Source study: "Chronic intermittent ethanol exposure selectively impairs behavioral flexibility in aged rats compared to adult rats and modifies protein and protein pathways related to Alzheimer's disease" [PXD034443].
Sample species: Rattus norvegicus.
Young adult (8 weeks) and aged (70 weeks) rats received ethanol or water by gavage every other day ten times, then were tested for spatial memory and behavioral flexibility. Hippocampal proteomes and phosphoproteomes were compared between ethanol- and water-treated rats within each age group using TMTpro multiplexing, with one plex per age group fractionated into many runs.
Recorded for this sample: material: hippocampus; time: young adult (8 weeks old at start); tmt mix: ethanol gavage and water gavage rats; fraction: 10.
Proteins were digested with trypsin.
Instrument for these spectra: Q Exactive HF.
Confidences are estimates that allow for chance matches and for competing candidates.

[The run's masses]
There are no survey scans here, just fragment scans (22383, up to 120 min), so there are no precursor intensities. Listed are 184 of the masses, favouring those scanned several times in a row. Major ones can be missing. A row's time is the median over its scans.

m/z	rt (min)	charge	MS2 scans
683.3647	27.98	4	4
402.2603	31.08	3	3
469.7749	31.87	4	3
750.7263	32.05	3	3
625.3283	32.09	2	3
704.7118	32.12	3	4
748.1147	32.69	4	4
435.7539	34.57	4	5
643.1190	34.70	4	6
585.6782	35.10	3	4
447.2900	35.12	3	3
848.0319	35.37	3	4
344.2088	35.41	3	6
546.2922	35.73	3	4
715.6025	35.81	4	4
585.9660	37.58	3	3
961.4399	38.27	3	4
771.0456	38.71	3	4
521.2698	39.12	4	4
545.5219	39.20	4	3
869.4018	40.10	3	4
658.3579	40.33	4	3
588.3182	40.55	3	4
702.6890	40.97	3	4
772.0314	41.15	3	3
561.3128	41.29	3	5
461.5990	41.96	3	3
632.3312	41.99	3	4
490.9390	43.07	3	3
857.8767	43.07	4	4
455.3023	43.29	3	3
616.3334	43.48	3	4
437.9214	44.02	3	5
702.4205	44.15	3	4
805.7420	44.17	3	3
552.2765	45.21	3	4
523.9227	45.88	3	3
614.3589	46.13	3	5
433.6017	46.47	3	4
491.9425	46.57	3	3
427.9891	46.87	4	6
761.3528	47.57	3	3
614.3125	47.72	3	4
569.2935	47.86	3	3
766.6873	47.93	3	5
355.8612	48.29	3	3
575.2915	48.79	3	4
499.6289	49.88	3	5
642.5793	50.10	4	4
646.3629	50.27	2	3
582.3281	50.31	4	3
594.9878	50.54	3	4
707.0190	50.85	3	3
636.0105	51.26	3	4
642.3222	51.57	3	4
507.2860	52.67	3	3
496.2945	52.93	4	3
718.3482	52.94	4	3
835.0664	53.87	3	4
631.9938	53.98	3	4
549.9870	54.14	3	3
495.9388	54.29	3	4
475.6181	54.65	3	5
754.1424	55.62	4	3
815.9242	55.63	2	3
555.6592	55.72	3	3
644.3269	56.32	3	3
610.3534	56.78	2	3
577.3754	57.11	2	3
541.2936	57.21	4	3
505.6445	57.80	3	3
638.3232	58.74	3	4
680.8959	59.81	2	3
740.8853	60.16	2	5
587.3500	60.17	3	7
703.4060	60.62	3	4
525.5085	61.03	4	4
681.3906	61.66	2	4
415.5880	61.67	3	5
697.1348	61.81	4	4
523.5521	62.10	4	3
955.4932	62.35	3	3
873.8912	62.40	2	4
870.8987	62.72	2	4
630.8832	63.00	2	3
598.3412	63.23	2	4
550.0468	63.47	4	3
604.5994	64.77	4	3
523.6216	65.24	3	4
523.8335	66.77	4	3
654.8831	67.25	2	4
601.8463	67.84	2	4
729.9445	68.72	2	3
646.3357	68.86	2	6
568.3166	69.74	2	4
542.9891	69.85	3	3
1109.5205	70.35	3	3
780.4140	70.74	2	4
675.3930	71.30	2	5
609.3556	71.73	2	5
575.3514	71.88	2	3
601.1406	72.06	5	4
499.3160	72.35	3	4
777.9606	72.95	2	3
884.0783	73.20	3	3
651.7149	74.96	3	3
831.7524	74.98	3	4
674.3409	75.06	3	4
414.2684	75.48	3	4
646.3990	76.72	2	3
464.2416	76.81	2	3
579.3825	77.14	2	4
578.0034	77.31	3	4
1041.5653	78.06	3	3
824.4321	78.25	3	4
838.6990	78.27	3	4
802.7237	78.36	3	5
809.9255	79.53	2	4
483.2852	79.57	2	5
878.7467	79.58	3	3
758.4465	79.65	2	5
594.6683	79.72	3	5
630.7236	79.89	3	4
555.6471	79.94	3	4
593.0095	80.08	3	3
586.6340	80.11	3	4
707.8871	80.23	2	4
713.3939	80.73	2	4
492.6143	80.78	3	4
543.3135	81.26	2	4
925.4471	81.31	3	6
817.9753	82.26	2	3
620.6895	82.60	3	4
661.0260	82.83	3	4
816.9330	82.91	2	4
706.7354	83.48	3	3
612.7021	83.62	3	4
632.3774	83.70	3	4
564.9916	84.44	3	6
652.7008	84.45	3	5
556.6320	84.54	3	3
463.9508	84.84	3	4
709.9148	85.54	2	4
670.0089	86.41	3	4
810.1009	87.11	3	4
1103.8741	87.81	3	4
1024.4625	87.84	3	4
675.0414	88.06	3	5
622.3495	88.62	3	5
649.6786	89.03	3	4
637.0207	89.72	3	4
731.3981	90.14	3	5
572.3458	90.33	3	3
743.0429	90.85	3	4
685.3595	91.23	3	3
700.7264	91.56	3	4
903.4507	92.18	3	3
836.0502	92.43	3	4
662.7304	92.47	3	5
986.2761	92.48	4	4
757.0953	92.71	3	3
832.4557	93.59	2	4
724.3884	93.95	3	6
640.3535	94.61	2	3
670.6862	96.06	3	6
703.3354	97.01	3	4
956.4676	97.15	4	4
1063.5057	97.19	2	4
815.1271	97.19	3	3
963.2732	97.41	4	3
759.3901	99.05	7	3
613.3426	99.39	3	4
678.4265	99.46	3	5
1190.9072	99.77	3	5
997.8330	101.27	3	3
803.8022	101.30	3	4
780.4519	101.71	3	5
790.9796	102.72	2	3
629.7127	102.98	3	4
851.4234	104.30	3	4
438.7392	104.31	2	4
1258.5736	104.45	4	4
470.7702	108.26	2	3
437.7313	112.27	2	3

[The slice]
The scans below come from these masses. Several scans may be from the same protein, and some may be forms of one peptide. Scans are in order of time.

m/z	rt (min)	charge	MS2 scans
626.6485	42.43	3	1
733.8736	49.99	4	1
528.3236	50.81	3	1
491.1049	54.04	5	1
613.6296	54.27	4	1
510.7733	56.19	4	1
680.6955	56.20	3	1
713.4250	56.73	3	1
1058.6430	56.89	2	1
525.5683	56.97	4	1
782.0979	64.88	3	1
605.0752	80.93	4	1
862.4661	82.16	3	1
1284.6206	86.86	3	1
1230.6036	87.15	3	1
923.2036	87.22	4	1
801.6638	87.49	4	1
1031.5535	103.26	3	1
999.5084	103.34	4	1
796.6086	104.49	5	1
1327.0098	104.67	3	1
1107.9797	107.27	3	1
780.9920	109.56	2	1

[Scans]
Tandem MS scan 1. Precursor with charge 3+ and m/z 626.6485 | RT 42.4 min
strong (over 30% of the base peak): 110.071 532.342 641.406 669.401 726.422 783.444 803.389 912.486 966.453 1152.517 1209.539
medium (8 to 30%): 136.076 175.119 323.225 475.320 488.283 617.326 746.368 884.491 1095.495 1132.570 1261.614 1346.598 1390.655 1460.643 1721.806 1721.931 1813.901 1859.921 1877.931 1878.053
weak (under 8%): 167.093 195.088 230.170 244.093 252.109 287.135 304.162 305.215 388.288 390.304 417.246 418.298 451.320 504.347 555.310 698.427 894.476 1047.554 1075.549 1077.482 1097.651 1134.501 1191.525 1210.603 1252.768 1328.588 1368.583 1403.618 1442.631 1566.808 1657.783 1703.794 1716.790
First choice: [TMTpro]-IGGHGGEYGEEALQ[Deamidated]R - very strong
Source protein: Hemoglobin subunit alpha-1/2 (Hba1, P01946) (or a close relative)
Fragment assignments:
ion	m/z
immonium H	110.07
immonium Y	136.08
internal GH-CO	167.09
y1	175.12
internal GH	195.09
internal GGE	244.09
internal GGH	252.11
y2-NH3	287.14
y2	304.16
tag ion	305.22
a1	390.30
y3	417.25
b1	418.30
b2	475.32
y4	488.28
a3	504.35
b3	532.34
y5	617.33
a4	641.41
b4	669.40
a5	698.43
b5	726.42
y6	746.37
b6	783.44
y7	803.39
a7	884.49
b7-H2O	894.48
b7	912.49
y8	966.45
a8	1047.55
b8	1075.55
y9-H2O	1077.48
y9	1095.50
b9	1132.57
y10-H2O	1134.50
y10	1152.52
y11-H2O	1191.53
y11	1209.54
b10	1261.61
y12-H2O	1328.59
y12	1346.60
b11	1390.66
y13	1403.62
y14-H2O	1442.63
y14	1460.64
precursor	1877.93

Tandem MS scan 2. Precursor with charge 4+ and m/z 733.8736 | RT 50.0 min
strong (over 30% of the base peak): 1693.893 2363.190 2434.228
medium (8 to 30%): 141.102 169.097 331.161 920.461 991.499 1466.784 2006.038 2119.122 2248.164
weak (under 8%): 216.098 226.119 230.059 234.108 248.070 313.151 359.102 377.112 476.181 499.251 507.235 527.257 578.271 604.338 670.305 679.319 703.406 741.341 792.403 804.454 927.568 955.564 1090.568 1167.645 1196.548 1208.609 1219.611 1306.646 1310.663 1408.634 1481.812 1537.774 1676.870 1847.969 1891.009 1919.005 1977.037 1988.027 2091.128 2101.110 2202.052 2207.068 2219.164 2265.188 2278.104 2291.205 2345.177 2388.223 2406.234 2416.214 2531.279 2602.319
First choice: [TMTpro]-RPAAPSAPDSARPDPGASLEDAPAPAGS - very strong
Source protein: Transmembrane protein 259 (Tmem259, F1LPC5)
Fragment assignments:
ion	m/z
internal PA-CO	141.10
internal PA	169.10
y3-H2O	216.10
internal PGA	226.12
y3	234.11
y4-H2O	313.15
y4	331.16
y6	499.25
internal PDSAR	527.26
a7	927.57
b7	955.56
b9	1167.65
b22-H2O^2	1208.61
b12	1481.81
b14-NH3	1676.87
b14	1693.89
b16	1847.97
a17	1891.01
b17	1919.01
b18-H2O	1988.03
b18	2006.04
a19	2091.13
b19-H2O	2101.11
b19	2119.12
b20	2248.16
b21-H2O	2345.18
b21	2363.19
a22	2406.23
b22-H2O	2416.21
b22	2434.23
b23	2531.28
b24	2602.32

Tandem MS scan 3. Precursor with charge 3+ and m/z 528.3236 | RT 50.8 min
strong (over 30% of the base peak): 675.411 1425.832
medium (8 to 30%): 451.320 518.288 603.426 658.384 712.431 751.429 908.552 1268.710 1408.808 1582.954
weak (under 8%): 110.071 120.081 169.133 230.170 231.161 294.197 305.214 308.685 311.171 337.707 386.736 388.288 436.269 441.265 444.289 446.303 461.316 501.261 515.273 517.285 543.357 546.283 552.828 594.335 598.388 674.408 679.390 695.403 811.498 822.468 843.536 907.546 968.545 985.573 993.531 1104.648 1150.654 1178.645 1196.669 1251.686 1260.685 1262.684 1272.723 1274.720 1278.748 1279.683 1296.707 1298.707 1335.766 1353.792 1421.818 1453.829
First choice: [TMTpro]-RVDPVNFK[TMTpro] - very strong
Source protein: Hemoglobin subunit alpha-1/2 (Hba1, P01946) (or a close relative)
Fragment assignments:
ion	m/z
immonium F	120.08
b1^2	231.16
tag ion	305.21
internal PVN	311.17
b4^2	386.74
b5^2	436.27
y1	451.32
b1	461.32
b2-NH3	543.36
y2	598.39
b3-NH3	658.38
b3	675.41
y3-NH3	695.40
y3	712.43
y4	811.50
y5	908.55
b6-NH3	968.55
b6	985.57
precursor	1582.95

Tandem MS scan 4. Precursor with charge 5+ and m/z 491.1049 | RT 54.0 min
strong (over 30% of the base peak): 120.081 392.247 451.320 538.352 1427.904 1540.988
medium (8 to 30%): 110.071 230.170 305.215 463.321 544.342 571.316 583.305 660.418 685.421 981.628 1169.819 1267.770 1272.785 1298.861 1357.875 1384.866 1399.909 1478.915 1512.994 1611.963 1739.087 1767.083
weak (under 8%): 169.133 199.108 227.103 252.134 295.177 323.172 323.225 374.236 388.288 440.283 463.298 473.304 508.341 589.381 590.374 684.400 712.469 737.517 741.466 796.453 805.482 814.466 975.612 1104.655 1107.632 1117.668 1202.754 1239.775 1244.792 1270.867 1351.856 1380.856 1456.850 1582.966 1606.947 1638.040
First choice: [TMTpro]-K[TMTpro]K[TMTpro]EEIPEFSK[TMTpro] - very strong
Source protein: NADPH--cytochrome P450 reductase (Por, P00388)
Fragment assignments:
ion	m/z
immonium F	120.08
internal PE-CO	199.11
internal PE	227.10
tag ion	305.22
y1	451.32
y2	538.35
y3	685.42
b1	737.52
y4-H2O	796.45
y4	814.47
b2	1169.82
a3	1270.87
b3	1298.86
a4	1399.91
b4	1427.90
a5	1512.99
b5	1540.99
b6	1638.04
a7	1739.09
b7	1767.08

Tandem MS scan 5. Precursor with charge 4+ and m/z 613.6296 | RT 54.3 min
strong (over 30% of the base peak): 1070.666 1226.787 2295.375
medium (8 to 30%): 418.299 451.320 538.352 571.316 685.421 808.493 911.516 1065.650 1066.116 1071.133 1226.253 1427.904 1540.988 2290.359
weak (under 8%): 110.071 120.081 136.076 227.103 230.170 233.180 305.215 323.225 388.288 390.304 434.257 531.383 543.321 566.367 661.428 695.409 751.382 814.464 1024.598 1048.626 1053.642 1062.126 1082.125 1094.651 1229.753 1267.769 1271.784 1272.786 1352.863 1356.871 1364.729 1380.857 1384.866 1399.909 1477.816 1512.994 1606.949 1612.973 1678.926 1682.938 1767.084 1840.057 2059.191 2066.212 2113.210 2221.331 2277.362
The same neutral mass as scan 4, in a different charge state and at about the same time. Shared peaks include scan 4's b4, b5, b7, y1, y2, y3 and y4.
First choice: [TMTpro]-K[TMTpro]K[TMTpro]EEIPEFSK[TMTpro] - very strong
Source protein: NADPH--cytochrome P450 reductase (Por, P00388)
Fragment assignments:
ion	m/z
immonium F	120.08
tag ion	305.22
y1	451.32
y2	538.35
y3	685.42
y4	814.46
y5	911.52
y6	1024.60
precursor^2	1226.25
a4	1399.91
b4	1427.90
a5	1512.99
b5	1540.99
b7	1767.08

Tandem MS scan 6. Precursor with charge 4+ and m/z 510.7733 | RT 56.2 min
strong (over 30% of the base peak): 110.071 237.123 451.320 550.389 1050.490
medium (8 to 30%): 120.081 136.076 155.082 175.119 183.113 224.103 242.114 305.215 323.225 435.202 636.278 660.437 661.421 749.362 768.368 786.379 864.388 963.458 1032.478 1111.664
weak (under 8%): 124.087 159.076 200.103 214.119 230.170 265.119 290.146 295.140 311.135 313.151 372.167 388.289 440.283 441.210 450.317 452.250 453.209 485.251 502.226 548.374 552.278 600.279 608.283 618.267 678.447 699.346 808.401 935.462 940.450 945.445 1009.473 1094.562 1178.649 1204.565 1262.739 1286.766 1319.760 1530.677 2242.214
First choice: TYFSHIDVSPGSAQVK[TMTpro] - very strong
Source protein: Hemoglobin subunit alpha-1/2 (Hba1, P01946) (or a close relative)
Fragment assignments:
ion	m/z
immonium H	110.07
immonium F	120.08
immonium Y	136.08
internal PG	155.08
internal SA	159.08
internal AQ	200.10
internal SPG-H2O	224.10
a2	237.12
internal SPG	242.11
b2	265.12
tag ion	305.22
internal PGSA	313.15
internal FSH	372.17
internal PGSAQ	441.21
y1	451.32
internal SHID	453.21
internal FSHI	485.25
y2	550.39
a5	608.28
b5-H2O	618.27
b5	636.28
y3-H2O	660.44
y3-NH3	661.42
y3	678.45
b6	749.36
b15-H2O^2	786.38
b7	864.39
a8	935.46
b8-H2O	945.45
b8	963.46
b9-H2O	1032.48
b9	1050.49
b11	1204.57

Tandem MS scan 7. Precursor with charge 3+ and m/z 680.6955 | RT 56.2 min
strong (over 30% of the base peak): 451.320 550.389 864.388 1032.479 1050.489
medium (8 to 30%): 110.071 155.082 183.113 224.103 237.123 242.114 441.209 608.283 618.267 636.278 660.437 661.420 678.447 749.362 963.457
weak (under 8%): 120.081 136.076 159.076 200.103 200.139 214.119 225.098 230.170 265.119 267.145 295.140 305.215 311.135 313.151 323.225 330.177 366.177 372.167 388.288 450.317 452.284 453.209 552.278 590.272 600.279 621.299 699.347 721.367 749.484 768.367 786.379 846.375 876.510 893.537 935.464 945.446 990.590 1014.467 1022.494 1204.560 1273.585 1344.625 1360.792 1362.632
The same neutral mass as scan 6, at another charge and at about the same time. Recurring here: that scan's b6, b7, b8, b9, b11, y1, y2 and y3.
First choice: TYFSHIDVSPGSAQVK[TMTpro] - very strong
Source protein: Hemoglobin subunit alpha-1/2 (Hba1, P01946) (or a close relative)
Fragment assignments:
ion	m/z
immonium H	110.07
immonium F	120.08
immonium Y	136.08
internal PG	155.08
internal SA	159.08
internal AQ	200.10
internal SPG-H2O	224.10
internal SH	225.10
a2	237.12
internal SPG	242.11
b2	265.12
tag ion	305.22
internal PGSA	313.15
b6-H2O^2	366.18
internal FSH	372.17
internal PGSAQ	441.21
y1	451.32
internal SHID	453.21
y2	550.39
a5	608.28
b5-H2O	618.27
b5	636.28
y3-H2O	660.44
y3-NH3	661.42
y3	678.45
a6	721.37
b6	749.36
y4	749.48
b15-H2O^2	786.38
b7-H2O	846.38
b7	864.39
y6-NH3	876.51
y6	893.54
a8	935.46
b8-H2O	945.45
b8	963.46
y7	990.59
a9	1022.49
b9-H2O	1032.48
b9	1050.49
b11	1204.56
b12-H2O	1273.59
b13-H2O	1344.63
b13	1362.63

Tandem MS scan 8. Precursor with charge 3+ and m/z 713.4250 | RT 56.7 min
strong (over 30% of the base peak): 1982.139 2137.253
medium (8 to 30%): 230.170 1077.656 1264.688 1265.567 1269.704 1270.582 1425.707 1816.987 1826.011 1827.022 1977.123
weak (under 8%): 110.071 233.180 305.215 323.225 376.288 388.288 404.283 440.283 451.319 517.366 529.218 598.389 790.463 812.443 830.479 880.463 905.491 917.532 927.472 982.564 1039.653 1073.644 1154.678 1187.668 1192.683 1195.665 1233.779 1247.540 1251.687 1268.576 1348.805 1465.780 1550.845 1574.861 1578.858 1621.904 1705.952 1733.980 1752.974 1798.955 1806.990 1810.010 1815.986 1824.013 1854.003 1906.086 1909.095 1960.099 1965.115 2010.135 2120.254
First choice: [TMTpro]-VLSADDK[TMTpro]TNIK[TMTpro] and a sodium ion in place of a proton (+21.982 Da), position not fixed by the fragments - weak
Source protein: Hemoglobin subunit alpha-1/2 (Hba1, P01946) (or a close relative), if the peptide is right
Fragment assignments:
ion	m/z
tag ion	305.22
a1	376.29
b1	404.28
y1	451.32
b2	517.37
b5	790.46
b6	927.47
y6	1348.81
b9	1574.86
y9	1621.90

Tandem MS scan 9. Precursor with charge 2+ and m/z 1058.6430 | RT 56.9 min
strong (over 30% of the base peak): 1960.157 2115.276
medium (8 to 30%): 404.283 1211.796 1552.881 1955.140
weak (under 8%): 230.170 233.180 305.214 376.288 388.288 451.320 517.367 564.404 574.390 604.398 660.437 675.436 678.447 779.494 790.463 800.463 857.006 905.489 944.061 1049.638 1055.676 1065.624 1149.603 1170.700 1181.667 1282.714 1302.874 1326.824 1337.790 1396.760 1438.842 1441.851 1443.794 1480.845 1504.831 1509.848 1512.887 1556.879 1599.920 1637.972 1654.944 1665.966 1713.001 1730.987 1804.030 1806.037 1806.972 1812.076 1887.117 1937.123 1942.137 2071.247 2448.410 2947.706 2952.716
First choice: [TMTpro]-VLSADDK[TMTpro]TNIK[TMTpro] - very strong
Source protein: Hemoglobin subunit alpha-1/2 (Hba1, P01946) (or a close relative)
Fragment assignments:
ion	m/z
tag ion	305.21
a1	376.29
b1	404.28
y1	451.32
b2	517.37
y2	564.40
b3	604.40
y3-H2O	660.44
b4	675.44
y3	678.45
y4	779.49
b5	790.46
y9^2	800.46
y10^2	857.01
b6	905.49
precursor-H2O^2	1049.64
y5	1211.80
y6	1326.82
b7	1337.79
b8	1438.84
y7	1441.85
y8	1512.89
b9	1552.88
y9	1599.92
a10	1637.97
b10	1665.97
y10	1713.00

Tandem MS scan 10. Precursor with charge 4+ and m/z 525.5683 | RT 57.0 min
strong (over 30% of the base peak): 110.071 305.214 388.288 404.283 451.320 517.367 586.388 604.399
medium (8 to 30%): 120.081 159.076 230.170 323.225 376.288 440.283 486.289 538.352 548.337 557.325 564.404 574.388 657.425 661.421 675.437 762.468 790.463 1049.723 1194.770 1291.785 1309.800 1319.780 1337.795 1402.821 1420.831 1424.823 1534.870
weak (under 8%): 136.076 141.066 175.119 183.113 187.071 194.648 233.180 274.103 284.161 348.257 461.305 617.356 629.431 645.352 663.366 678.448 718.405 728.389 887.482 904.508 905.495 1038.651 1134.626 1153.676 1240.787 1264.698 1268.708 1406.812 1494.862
Compared with scan 9, this peptide measures about 17.03 Da lighter. Recurring here: that scan's b2, b3, b4, b5, b6, b7, y1 and y2. Moved by the same mass: that scan's y3 to 661.42, y4 to 762.47, y5 to 1194.77, y6 to 1309.80, y7 to 1424.82.
First choice: [TMTpro]-VLSADDK[TMTpro]TN[Ammonia-loss]IK[TMTpro] - moderate
Source protein: Hemoglobin subunit alpha-1/2 (Hba1, P01946) (or a close relative), if the peptide is right
Fragment assignments:
ion	m/z
internal SA-H2O	141.07
internal SA	159.08
internal AD	187.07
internal SAD	274.10
tag ion	305.21
a1	376.29
b1	404.28
y1	451.32
b2	517.37
internal DK[TMTpro]	548.34
y2	564.40
b3-H2O	586.39
b3	604.40
b4-H2O	657.43
y3	661.42
internal DDK[TMTpro]	663.37
b4	675.44
y4	762.47
b5	790.46
b6-H2O	887.48
b6	905.50
y5	1194.77
y6-H2O	1291.79
y6	1309.80
b7-H2O	1319.78
b7	1337.80
y7-H2O	1406.81
b8-H2O	1420.83
y7	1424.82

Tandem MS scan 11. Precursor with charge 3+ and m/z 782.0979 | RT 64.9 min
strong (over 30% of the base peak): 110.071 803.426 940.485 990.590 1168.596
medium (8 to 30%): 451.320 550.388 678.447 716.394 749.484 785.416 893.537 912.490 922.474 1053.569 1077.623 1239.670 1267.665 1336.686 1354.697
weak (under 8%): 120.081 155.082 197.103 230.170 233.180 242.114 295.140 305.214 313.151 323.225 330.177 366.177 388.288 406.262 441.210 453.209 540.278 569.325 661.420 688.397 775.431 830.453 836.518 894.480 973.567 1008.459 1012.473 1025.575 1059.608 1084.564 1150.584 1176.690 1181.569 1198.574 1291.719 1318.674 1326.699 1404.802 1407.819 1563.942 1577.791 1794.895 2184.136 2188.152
Against scan 7, this peptide measures about 304.21 Da heavier. Shared peaks include scan 7's y1, y2, y3, y4, y6 and y7. Moved by the same mass: that scan's b2 to 569.33, b5 to 940.49, b6 to 1053.57, b7 to 1168.60, b8 to 1267.67.
First choice: [TMTpro]-TYFSHIDVSPGSAQVK[TMTpro] - very strong
Source protein: Hemoglobin subunit alpha-1/2 (Hba1, P01946) (or a close relative)
Fragment assignments:
ion	m/z
immonium H	110.07
immonium F	120.08
internal PG	155.08
internal SPG	242.11
tag ion	305.21
internal PGSA	313.15
internal HID	366.18
b1	406.26
internal PGSAQ	441.21
y1	451.32
internal SHID	453.21
internal PGSAQV	540.28
y2	550.39
b2	569.33
y3-NH3	661.42
y3	678.45
a3	688.40
b3	716.39
y4	749.48
a4	775.43
b4-H2O	785.42
b4	803.43
y5	836.52
y6	893.54
a5	912.49
b5-H2O	922.47
b5	940.49
y7-NH3	973.57
y7	990.59
a6	1025.58
b6	1053.57
y8-H2O	1059.61
y8	1077.62
b7-H2O	1150.58
b7	1168.60
y9	1176.69
a8	1239.67
b8	1267.67
y10	1291.72
a9	1326.70
b9-H2O	1336.69
b9	1354.70
y11	1404.80
b12-H2O	1577.79
b14	1794.90

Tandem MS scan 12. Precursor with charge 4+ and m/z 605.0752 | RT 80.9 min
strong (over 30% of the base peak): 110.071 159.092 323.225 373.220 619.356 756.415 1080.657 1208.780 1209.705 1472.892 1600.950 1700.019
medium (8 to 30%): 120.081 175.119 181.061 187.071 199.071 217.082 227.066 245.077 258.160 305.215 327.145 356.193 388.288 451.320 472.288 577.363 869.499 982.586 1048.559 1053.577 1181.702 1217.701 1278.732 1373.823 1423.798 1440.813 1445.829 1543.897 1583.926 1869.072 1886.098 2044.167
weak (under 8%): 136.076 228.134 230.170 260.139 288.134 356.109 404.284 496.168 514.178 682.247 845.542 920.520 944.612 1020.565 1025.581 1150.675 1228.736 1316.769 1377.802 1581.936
First choice: [TMTpro]-EDEGTWVQVSLLHFVPTR - strong
Source protein: Myelin-associated glycoprotein (Mag, P07722)
Fragment assignments:
ion	m/z
immonium H	110.07
immonium F	120.08
immonium W	159.09
y1	175.12
y4-NH3^2	228.13
tag ion	305.22
y3-NH3	356.19
y3	373.22
y4	472.29
y5	619.36
y6	756.42
y7	869.50
y8	982.59
y10-H2O	1150.68
y11-H2O	1278.73
y12-H2O	1377.80

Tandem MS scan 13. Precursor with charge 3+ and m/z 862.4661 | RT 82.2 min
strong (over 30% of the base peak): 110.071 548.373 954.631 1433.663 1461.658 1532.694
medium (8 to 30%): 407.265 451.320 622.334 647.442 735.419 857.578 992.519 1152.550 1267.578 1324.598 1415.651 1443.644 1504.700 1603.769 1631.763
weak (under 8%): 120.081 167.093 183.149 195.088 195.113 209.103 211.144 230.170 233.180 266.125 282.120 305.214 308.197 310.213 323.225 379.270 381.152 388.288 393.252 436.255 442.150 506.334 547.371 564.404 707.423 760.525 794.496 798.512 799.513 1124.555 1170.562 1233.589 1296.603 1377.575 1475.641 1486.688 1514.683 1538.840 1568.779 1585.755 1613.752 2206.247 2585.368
First choice: [TMTpro]-MWIQEC[Carbamidomethyl]N[Deamidated]GHAVPPLVPK[TMTpro] - very strong
Source protein: small monomeric GTPase (Rab33a, D3ZCU8)
Fragment assignments:
ion	m/z
immonium H	110.07
internal GH-CO	167.09
internal PL-CO	183.15
internal GH	195.09
internal PP	195.11
internal HA	209.10
internal PL	211.14
internal GHA	266.13
tag ion	305.21
internal PPL	308.20
internal PLV	310.21
internal N[Deamidated]GHA	381.15
internal VPPL	407.27
b1	436.26
y1	451.32
y2	548.37
b2	622.33
y3	647.44
a3	707.42
b3	735.42
y4	760.53
y5	857.58
y6	954.63
b5	992.52
a6	1124.56
b6	1152.55
b7	1267.58
a8	1296.60
b8	1324.60
a9	1433.66
b9-H2O	1443.64
b9	1461.66
a10	1504.70
b10-H2O	1514.68
b10	1532.69
a11	1603.77
b11-H2O	1613.75
b11	1631.76

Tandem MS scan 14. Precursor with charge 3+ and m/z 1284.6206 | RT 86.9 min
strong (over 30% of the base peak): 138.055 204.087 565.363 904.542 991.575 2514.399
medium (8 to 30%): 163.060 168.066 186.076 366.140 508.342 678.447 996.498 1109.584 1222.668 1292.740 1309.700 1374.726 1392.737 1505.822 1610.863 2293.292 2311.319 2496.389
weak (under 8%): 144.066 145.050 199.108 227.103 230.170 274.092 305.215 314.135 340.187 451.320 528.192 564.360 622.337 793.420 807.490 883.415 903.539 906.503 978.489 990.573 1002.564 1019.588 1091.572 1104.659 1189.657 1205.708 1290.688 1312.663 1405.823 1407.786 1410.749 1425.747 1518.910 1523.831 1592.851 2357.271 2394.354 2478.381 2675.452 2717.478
First choice: [TMTpro]-N[Glycan:HexNAc2Hex7]C[Carbamidomethyl]TLLLSTLSPELGGK[TMTpro] - strong
Source protein: Myelin-associated glycoprotein (Mag, P07722)
Fragment assignments:
ion	m/z
ox HexNAc fragment	138.06
ox HexNAc fragment	144.07
ox HexNAc-2H2O	168.07
ox HexNAc-H2O	186.08
internal PE-CO	199.11
ox HexNAc	204.09
internal PE	227.10
tag ion	305.22
internal SPE	314.14
internal PEL	340.19
ox HexHexNAc	366.14
y1	451.32
y2	508.34
ox Hex2HexNAc	528.19
y3	565.36
y4	678.45
b4	793.42
y5	807.49
y6	904.54
b5	906.50
y7	991.58
b6-NH3	1002.56
b6	1019.59
y8	1104.66
b8-H2O	1189.66
y9	1205.71
y10	1292.74
y11	1405.82
b10	1407.79
y12	1518.91
Y0	2311.32
Y1	2514.40
Y2	2717.48

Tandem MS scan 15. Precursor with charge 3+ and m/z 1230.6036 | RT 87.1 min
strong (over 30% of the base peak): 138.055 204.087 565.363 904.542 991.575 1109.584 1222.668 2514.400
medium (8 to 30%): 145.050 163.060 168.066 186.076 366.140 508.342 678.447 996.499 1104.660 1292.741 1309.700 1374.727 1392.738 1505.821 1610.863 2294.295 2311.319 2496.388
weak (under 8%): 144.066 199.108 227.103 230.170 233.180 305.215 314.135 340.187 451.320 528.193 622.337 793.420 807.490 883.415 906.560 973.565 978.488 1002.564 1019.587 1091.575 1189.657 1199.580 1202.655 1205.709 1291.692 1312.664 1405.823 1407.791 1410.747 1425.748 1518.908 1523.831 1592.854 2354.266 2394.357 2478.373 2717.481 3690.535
First choice: [TMTpro]-N[Glycan:HexNAc2Hex6]C[Carbamidomethyl]TLLLSTLSPELGGK[TMTpro] - strong
Source protein: Myelin-associated glycoprotein (Mag, P07722)
Fragment assignments:
ion	m/z
ox HexNAc fragment	138.06
ox HexNAc fragment	144.07
ox HexNAc-2H2O	168.07
ox HexNAc-H2O	186.08
internal PE-CO	199.11
ox HexNAc	204.09
internal PE	227.10
tag ion	305.22
internal SPE	314.14
internal PEL	340.19
ox HexHexNAc	366.14
y1	451.32
y2	508.34
ox Hex2HexNAc	528.19
y3	565.36
y4	678.45
b4	793.42
y5	807.49
y6	904.54
y7-H2O	973.57
y7	991.58
b6-NH3	1002.56
b6	1019.59
y8	1104.66
b8-H2O	1189.66
y9	1205.71
y10	1292.74
y11	1405.82
b10	1407.79
y12	1518.91
Y0	2311.32
Y1	2514.40
Y2	2717.48

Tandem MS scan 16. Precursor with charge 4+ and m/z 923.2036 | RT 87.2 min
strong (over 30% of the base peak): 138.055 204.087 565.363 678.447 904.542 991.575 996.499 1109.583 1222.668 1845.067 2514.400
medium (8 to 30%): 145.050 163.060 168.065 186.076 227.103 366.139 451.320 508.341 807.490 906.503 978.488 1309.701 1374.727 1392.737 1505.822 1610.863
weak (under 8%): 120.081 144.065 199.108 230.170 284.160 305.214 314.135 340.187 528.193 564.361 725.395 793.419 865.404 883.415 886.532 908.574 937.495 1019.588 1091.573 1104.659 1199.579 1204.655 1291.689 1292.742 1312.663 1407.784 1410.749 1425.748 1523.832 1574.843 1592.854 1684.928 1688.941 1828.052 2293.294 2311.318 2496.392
First choice: [TMTpro]-N[Glycan:HexNAc2Hex6]C[Carbamidomethyl]TLLLSTLSPELGGK[TMTpro] - strong
Source protein: Myelin-associated glycoprotein (Mag, P07722)
Fragment assignments:
ion	m/z
ox HexNAc fragment	138.06
ox HexNAc fragment	144.07
ox HexNAc-2H2O	168.07
ox HexNAc-H2O	186.08
internal PE-CO	199.11
ox HexNAc	204.09
internal PE	227.10
tag ion	305.21
internal SPE	314.14
internal PEL	340.19
ox HexHexNAc	366.14
y1	451.32
y2	508.34
ox Hex2HexNAc	528.19
y3	565.36
y4	678.45
b4	793.42
y5	807.49
y6-H2O	886.53
y6	904.54
b5	906.50
y7	991.58
b6	1019.59
y8	1104.66
y10	1292.74
b10	1407.78
Y0	2311.32
Y1	2514.40

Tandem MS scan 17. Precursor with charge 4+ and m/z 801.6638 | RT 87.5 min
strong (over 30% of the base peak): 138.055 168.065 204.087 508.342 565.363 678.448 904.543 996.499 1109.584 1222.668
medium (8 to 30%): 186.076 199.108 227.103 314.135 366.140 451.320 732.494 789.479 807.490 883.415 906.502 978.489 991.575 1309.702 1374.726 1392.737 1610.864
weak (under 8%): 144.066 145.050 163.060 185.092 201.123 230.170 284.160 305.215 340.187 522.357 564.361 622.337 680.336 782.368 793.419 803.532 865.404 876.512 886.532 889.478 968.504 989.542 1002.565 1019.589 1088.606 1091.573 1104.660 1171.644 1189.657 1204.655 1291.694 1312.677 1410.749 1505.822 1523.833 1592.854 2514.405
First choice: unidentified

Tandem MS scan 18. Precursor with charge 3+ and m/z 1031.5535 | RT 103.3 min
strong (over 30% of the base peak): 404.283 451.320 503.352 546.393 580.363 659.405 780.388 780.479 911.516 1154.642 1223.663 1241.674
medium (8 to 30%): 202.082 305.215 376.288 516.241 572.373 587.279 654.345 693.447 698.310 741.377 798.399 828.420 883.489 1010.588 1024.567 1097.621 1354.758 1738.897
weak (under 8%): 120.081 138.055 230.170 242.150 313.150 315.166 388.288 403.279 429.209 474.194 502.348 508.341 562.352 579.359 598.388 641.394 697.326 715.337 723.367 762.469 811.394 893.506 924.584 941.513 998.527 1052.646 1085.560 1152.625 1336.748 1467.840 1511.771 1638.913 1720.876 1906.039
First choice: [TMTpro]-VVC[Trioxidation]SGLLQASNSNLISGSVMSIEK[TMTpro] - strong
Source protein: Prenylcysteine oxidase 1 (Pcyox1, Q99ML5)
Fragment assignments:
ion	m/z
internal SN	202.08
internal LQ	242.15
tag ion	305.22
internal SNL	315.17
a1	376.29
b1	404.28
internal NSNL	429.21
y1	451.32
b2	503.35
y2-H2O	562.35
y2	580.36
b3	654.35
y3	693.45
b4-H2O	723.37
b4	741.38
y4-H2O	762.47
b5-H2O	780.39
y4	780.48
b5	798.40
y5-H2O	893.51
y5	911.52
y6	1010.59
b7	1024.57
y7	1097.62
b8	1152.63
y8	1154.64
b9	1223.66
y9	1241.67
y10-H2O	1336.75
y10	1354.76
y11	1467.84
b12	1511.77
b14-H2O	1720.88
b14	1738.90

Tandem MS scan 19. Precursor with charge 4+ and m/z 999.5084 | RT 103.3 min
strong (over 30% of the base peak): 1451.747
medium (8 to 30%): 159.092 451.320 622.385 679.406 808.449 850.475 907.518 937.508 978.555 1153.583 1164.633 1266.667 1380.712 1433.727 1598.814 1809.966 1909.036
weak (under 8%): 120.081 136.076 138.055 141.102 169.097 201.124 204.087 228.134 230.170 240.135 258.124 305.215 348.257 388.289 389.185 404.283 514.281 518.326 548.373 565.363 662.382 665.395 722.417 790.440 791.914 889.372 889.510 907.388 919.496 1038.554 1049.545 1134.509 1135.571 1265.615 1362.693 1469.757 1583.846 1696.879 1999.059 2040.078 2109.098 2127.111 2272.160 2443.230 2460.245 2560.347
First choice: [TMTpro]-VNFGQSTDLNAFVGAVSM[Oxidation]TAADSNLWAVEGGNK[TMTpro] - very strong
Source protein: Prenylcysteine oxidase 1 (Pcyox1, Q99ML5)
Fragment assignments:
ion	m/z
immonium F	120.08
immonium W	159.09
internal LN	228.13
internal WA	258.12
tag ion	305.22
b1	404.28
y1	451.32
b2	518.33
y2	565.36
y3	622.39
y4-NH3	662.38
b3	665.40
y4	679.41
b4	722.42
y5-H2O	790.44
y5	808.45
b5	850.48
y6-H2O	889.51
y6	907.52
b6-H2O	919.50
b6	937.51
y7	978.56
b7	1038.55
b8-H2O	1135.57
b8	1153.58
y8	1164.63
b9	1266.67
b10-H2O	1362.69
b10	1380.71
b11-H2O	1433.73
b11	1451.75
b12	1598.81

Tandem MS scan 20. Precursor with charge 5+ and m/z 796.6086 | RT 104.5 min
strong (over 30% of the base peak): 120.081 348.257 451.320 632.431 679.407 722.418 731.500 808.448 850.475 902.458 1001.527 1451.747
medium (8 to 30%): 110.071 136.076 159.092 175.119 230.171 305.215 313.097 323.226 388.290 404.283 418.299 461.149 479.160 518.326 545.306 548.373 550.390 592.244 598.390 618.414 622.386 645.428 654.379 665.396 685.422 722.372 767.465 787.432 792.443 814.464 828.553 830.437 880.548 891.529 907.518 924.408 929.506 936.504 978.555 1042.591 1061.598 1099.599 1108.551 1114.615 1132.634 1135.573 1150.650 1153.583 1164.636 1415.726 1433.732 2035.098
Compared with scan 19, this peptide measures about 16.00 Da lighter. Recurring here: scan 19's b11, y1, y3, y4, y5, y6, y7 and y8.
First choice: [TMTpro]-VNFGQSTDLNAFVGAVSMTAADSNLWAVEGGNK[TMTpro] - strong
Source protein: Prenylcysteine oxidase 1 (Pcyox1, Q99ML5)
Fragment assignments:
ion	m/z
immonium F	120.08
immonium W	159.09
tag ion	305.22
b1	404.28
y1	451.32
b2	518.33
y3	622.39
b3	665.40
y4	679.41
b4	722.42
y5	808.45
b5	850.48
y6	907.52
y7	978.56
b8-H2O	1135.57
b8	1153.58
y8	1164.64
b11-H2O	1433.73
b11	1451.75

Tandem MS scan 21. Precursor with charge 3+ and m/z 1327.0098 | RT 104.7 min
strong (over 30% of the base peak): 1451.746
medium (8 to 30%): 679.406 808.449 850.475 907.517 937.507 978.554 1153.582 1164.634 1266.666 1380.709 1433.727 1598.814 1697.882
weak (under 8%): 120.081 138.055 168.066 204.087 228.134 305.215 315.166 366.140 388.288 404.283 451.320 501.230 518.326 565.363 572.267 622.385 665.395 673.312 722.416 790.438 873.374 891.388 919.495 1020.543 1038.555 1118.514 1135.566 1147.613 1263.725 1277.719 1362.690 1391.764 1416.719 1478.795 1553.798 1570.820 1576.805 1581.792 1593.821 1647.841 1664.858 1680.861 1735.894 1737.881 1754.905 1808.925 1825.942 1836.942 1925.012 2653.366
Same neutral mass as scan 20, at another charge and at about the same time. The peaks in common include that scan's b11, y1, y3, y4, y5, y6, y7 and y8.
First choice: [TMTpro]-VNFGQSTDLNAFVGAVSMTAADSNLWAVEGGNK[TMTpro] - very strong
Source protein: Prenylcysteine oxidase 1 (Pcyox1, Q99ML5)
Fragment assignments:
ion	m/z
immonium F	120.08
internal LN	228.13
tag ion	305.22
internal SNL	315.17
b1	404.28
y1	451.32
b2	518.33
y2	565.36
y3	622.39
b3	665.40
y4	679.41
b4	722.42
y5-H2O	790.44
y5	808.45
b5	850.48
y6	907.52
b6-H2O	919.50
b6	937.51
y7	978.55
b7-H2O	1020.54
b7	1038.56
b8-H2O	1135.57
y8-NH3	1147.61
b8	1153.58
y8	1164.63
b9	1266.67
y9	1277.72
b10-H2O	1362.69
b10	1380.71
y10	1391.76
b11-H2O	1433.73
b11	1451.75
y11	1478.80
a12	1570.82
y12-NH3	1576.81
b12-NH3	1581.79
y12	1593.82
b12	1598.81
y13-NH3	1647.84
y13	1664.86
b13-NH3	1680.86
b13	1697.88
y14	1735.89
b14-NH3	1737.88
b14	1754.91
b15-NH3	1808.93
b15	1825.94
y15	1836.94
b16	1925.01

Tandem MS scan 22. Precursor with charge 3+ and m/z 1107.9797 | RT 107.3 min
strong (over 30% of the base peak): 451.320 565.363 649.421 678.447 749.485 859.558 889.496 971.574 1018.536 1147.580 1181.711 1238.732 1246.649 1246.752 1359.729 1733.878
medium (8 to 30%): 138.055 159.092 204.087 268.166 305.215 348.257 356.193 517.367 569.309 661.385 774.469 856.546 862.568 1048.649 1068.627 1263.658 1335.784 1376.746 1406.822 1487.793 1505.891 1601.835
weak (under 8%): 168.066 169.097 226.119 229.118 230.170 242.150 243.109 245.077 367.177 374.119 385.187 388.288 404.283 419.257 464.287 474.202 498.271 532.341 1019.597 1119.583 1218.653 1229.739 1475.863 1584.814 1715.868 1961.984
First choice: [TMTpro]-VIPLEDPLGPAVITLLLDEC[Carbamidomethyl]PLPTK[TMTpro] - very strong
Source protein: Ring finger and SPRY domain containing 1 (Rspry1, A0A0G2K1G4)
Fragment assignments:
ion	m/z
internal PA	169.10
internal GPA	226.12
internal LD	229.12
internal ED	245.08
internal PLG	268.17
tag ion	305.22
b1	404.28
y1	451.32
b2	517.37
y3	649.42
b5	856.55
y5	859.56
b6	971.57
y6	1019.60
b7	1068.63
b8	1181.71
b9	1238.73
y8	1263.66
b10	1335.78
y9	1376.75
b11	1406.82
b12	1505.89

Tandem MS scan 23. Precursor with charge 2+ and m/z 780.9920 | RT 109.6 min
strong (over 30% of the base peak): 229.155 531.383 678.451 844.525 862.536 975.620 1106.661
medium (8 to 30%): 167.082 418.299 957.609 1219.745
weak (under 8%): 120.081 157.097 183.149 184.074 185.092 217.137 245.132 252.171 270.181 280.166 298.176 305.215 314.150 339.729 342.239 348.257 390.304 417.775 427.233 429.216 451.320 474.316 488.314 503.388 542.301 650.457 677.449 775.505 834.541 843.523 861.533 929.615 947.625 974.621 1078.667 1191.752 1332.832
First choice: [TMTpro]-IIFPSIMLLPL - very strong
Source protein: NADH-ubiquinone oxidoreductase chain 4 (Mt-nd4, P05508)
Fragment assignments:
ion	m/z
immonium F	120.08
internal PS-CO	157.10
internal PS-H2O	167.08
internal PS	185.09
internal IM-CO	217.14
y2	229.16
internal IM	245.13
internal PSI-H2O	280.17
internal PSI	298.18
tag ion	305.22
y3	342.24
a1	390.30
b1	418.30
internal PSIM	429.22
a2	503.39
b2	531.38
internal PSIML	542.30
a3	650.46
b3	678.45
b4	775.51
a5	834.54
b5-H2O	844.53
b5	862.54
a6	947.63
b6-H2O	957.61
b6	975.62
a7	1078.67
b7	1106.66
a8	1191.75
b8	1219.75
b9	1332.83

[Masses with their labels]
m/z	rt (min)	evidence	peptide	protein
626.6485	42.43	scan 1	[TMTpro]-IGGHGGEYGEEALQ[Deamidated]R	Hba1 (or a close relative)
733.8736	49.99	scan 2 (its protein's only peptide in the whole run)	[TMTpro]-RPAAPSAPDSARPDPGASLEDAPAPAGS	Tmem259 (rests on one peptide)
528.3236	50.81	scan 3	[TMTpro]-RVDPVNFK[TMTpro]	Hba1 (or a close relative)
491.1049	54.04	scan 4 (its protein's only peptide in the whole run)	[TMTpro]-K[TMTpro]K[TMTpro]EEIPEFSK[TMTpro]	Por (rests on one peptide)
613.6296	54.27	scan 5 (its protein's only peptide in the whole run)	[TMTpro]-K[TMTpro]K[TMTpro]EEIPEFSK[TMTpro]	Por (rests on one peptide)
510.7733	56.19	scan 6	TYFSHIDVSPGSAQVK[TMTpro]	Hba1 (or a close relative)
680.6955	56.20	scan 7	TYFSHIDVSPGSAQVK[TMTpro]	Hba1 (or a close relative)
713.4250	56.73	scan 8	[TMTpro]-VLSADDK[TMTpro]TNIK[TMTpro] with a sodium ion in place of a proton (+21.982 Da) (unlocalised) (only a guess)	Hba1 (or a close relative), if the peptide is right
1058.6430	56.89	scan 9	[TMTpro]-VLSADDK[TMTpro]TNIK[TMTpro]	Hba1 (or a close relative)
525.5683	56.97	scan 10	[TMTpro]-VLSADDK[TMTpro]TN[Ammonia-loss]IK[TMTpro] (uncertain)	Hba1 (or a close relative), if the peptide is right
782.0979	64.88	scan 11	[TMTpro]-TYFSHIDVSPGSAQVK[TMTpro]	Hba1 (or a close relative)
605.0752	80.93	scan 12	[TMTpro]-EDEGTWVQVSLLHFVPTR	Mag
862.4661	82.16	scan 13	[TMTpro]-MWIQEC[Carbamidomethyl]N[Deamidated]GHAVPPLVPK[TMTpro]	Rab33a
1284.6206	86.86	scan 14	[TMTpro]-N[Glycan:HexNAc2Hex7]C[Carbamidomethyl]TLLLSTLSPELGGK[TMTpro]	Mag
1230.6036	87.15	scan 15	[TMTpro]-N[Glycan:HexNAc2Hex6]C[Carbamidomethyl]TLLLSTLSPELGGK[TMTpro]	Mag
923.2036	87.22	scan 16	[TMTpro]-N[Glycan:HexNAc2Hex6]C[Carbamidomethyl]TLLLSTLSPELGGK[TMTpro]	Mag
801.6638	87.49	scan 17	unknown	-
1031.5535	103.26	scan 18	[TMTpro]-VVC[Trioxidation]SGLLQASNSNLISGSVMSIEK[TMTpro]	Pcyox1
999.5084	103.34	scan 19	[TMTpro]-VNFGQSTDLNAFVGAVSM[Oxidation]TAADSNLWAVEGGNK[TMTpro]	Pcyox1
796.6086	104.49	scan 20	[TMTpro]-VNFGQSTDLNAFVGAVSMTAADSNLWAVEGGNK[TMTpro]	Pcyox1
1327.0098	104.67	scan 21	[TMTpro]-VNFGQSTDLNAFVGAVSMTAADSNLWAVEGGNK[TMTpro]	Pcyox1
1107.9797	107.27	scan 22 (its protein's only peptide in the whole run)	[TMTpro]-VIPLEDPLGPAVITLLLDEC[Carbamidomethyl]PLPTK[TMTpro]	Rspry1 (rests on one peptide)
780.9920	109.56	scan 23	[TMTpro]-IIFPSIMLLPL	Mt-nd4

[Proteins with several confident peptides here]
- Scans 1, 3, 6, 7, 9 and 11: 4 peptides of Hemoglobin subunit alpha-1/2 (Hba1, P01946). These scans cover residues 2-12, 18-32, 42-57 and 93-100 of its 142 residues. Scans 8 and 10 may belong here too.
- Scans 12, 14, 15 and 16: 2 peptides of Myelin-associated glycoprotein (Mag, P07722). These scans cover residues 99-114 and 191-208 of its 626 residues.
- Scans 18, 19, 20 and 21: 2 peptides of Prenylcysteine oxidase 1 (Pcyox1, Q99ML5). These scans cover residues 223-279 of its 504 residues.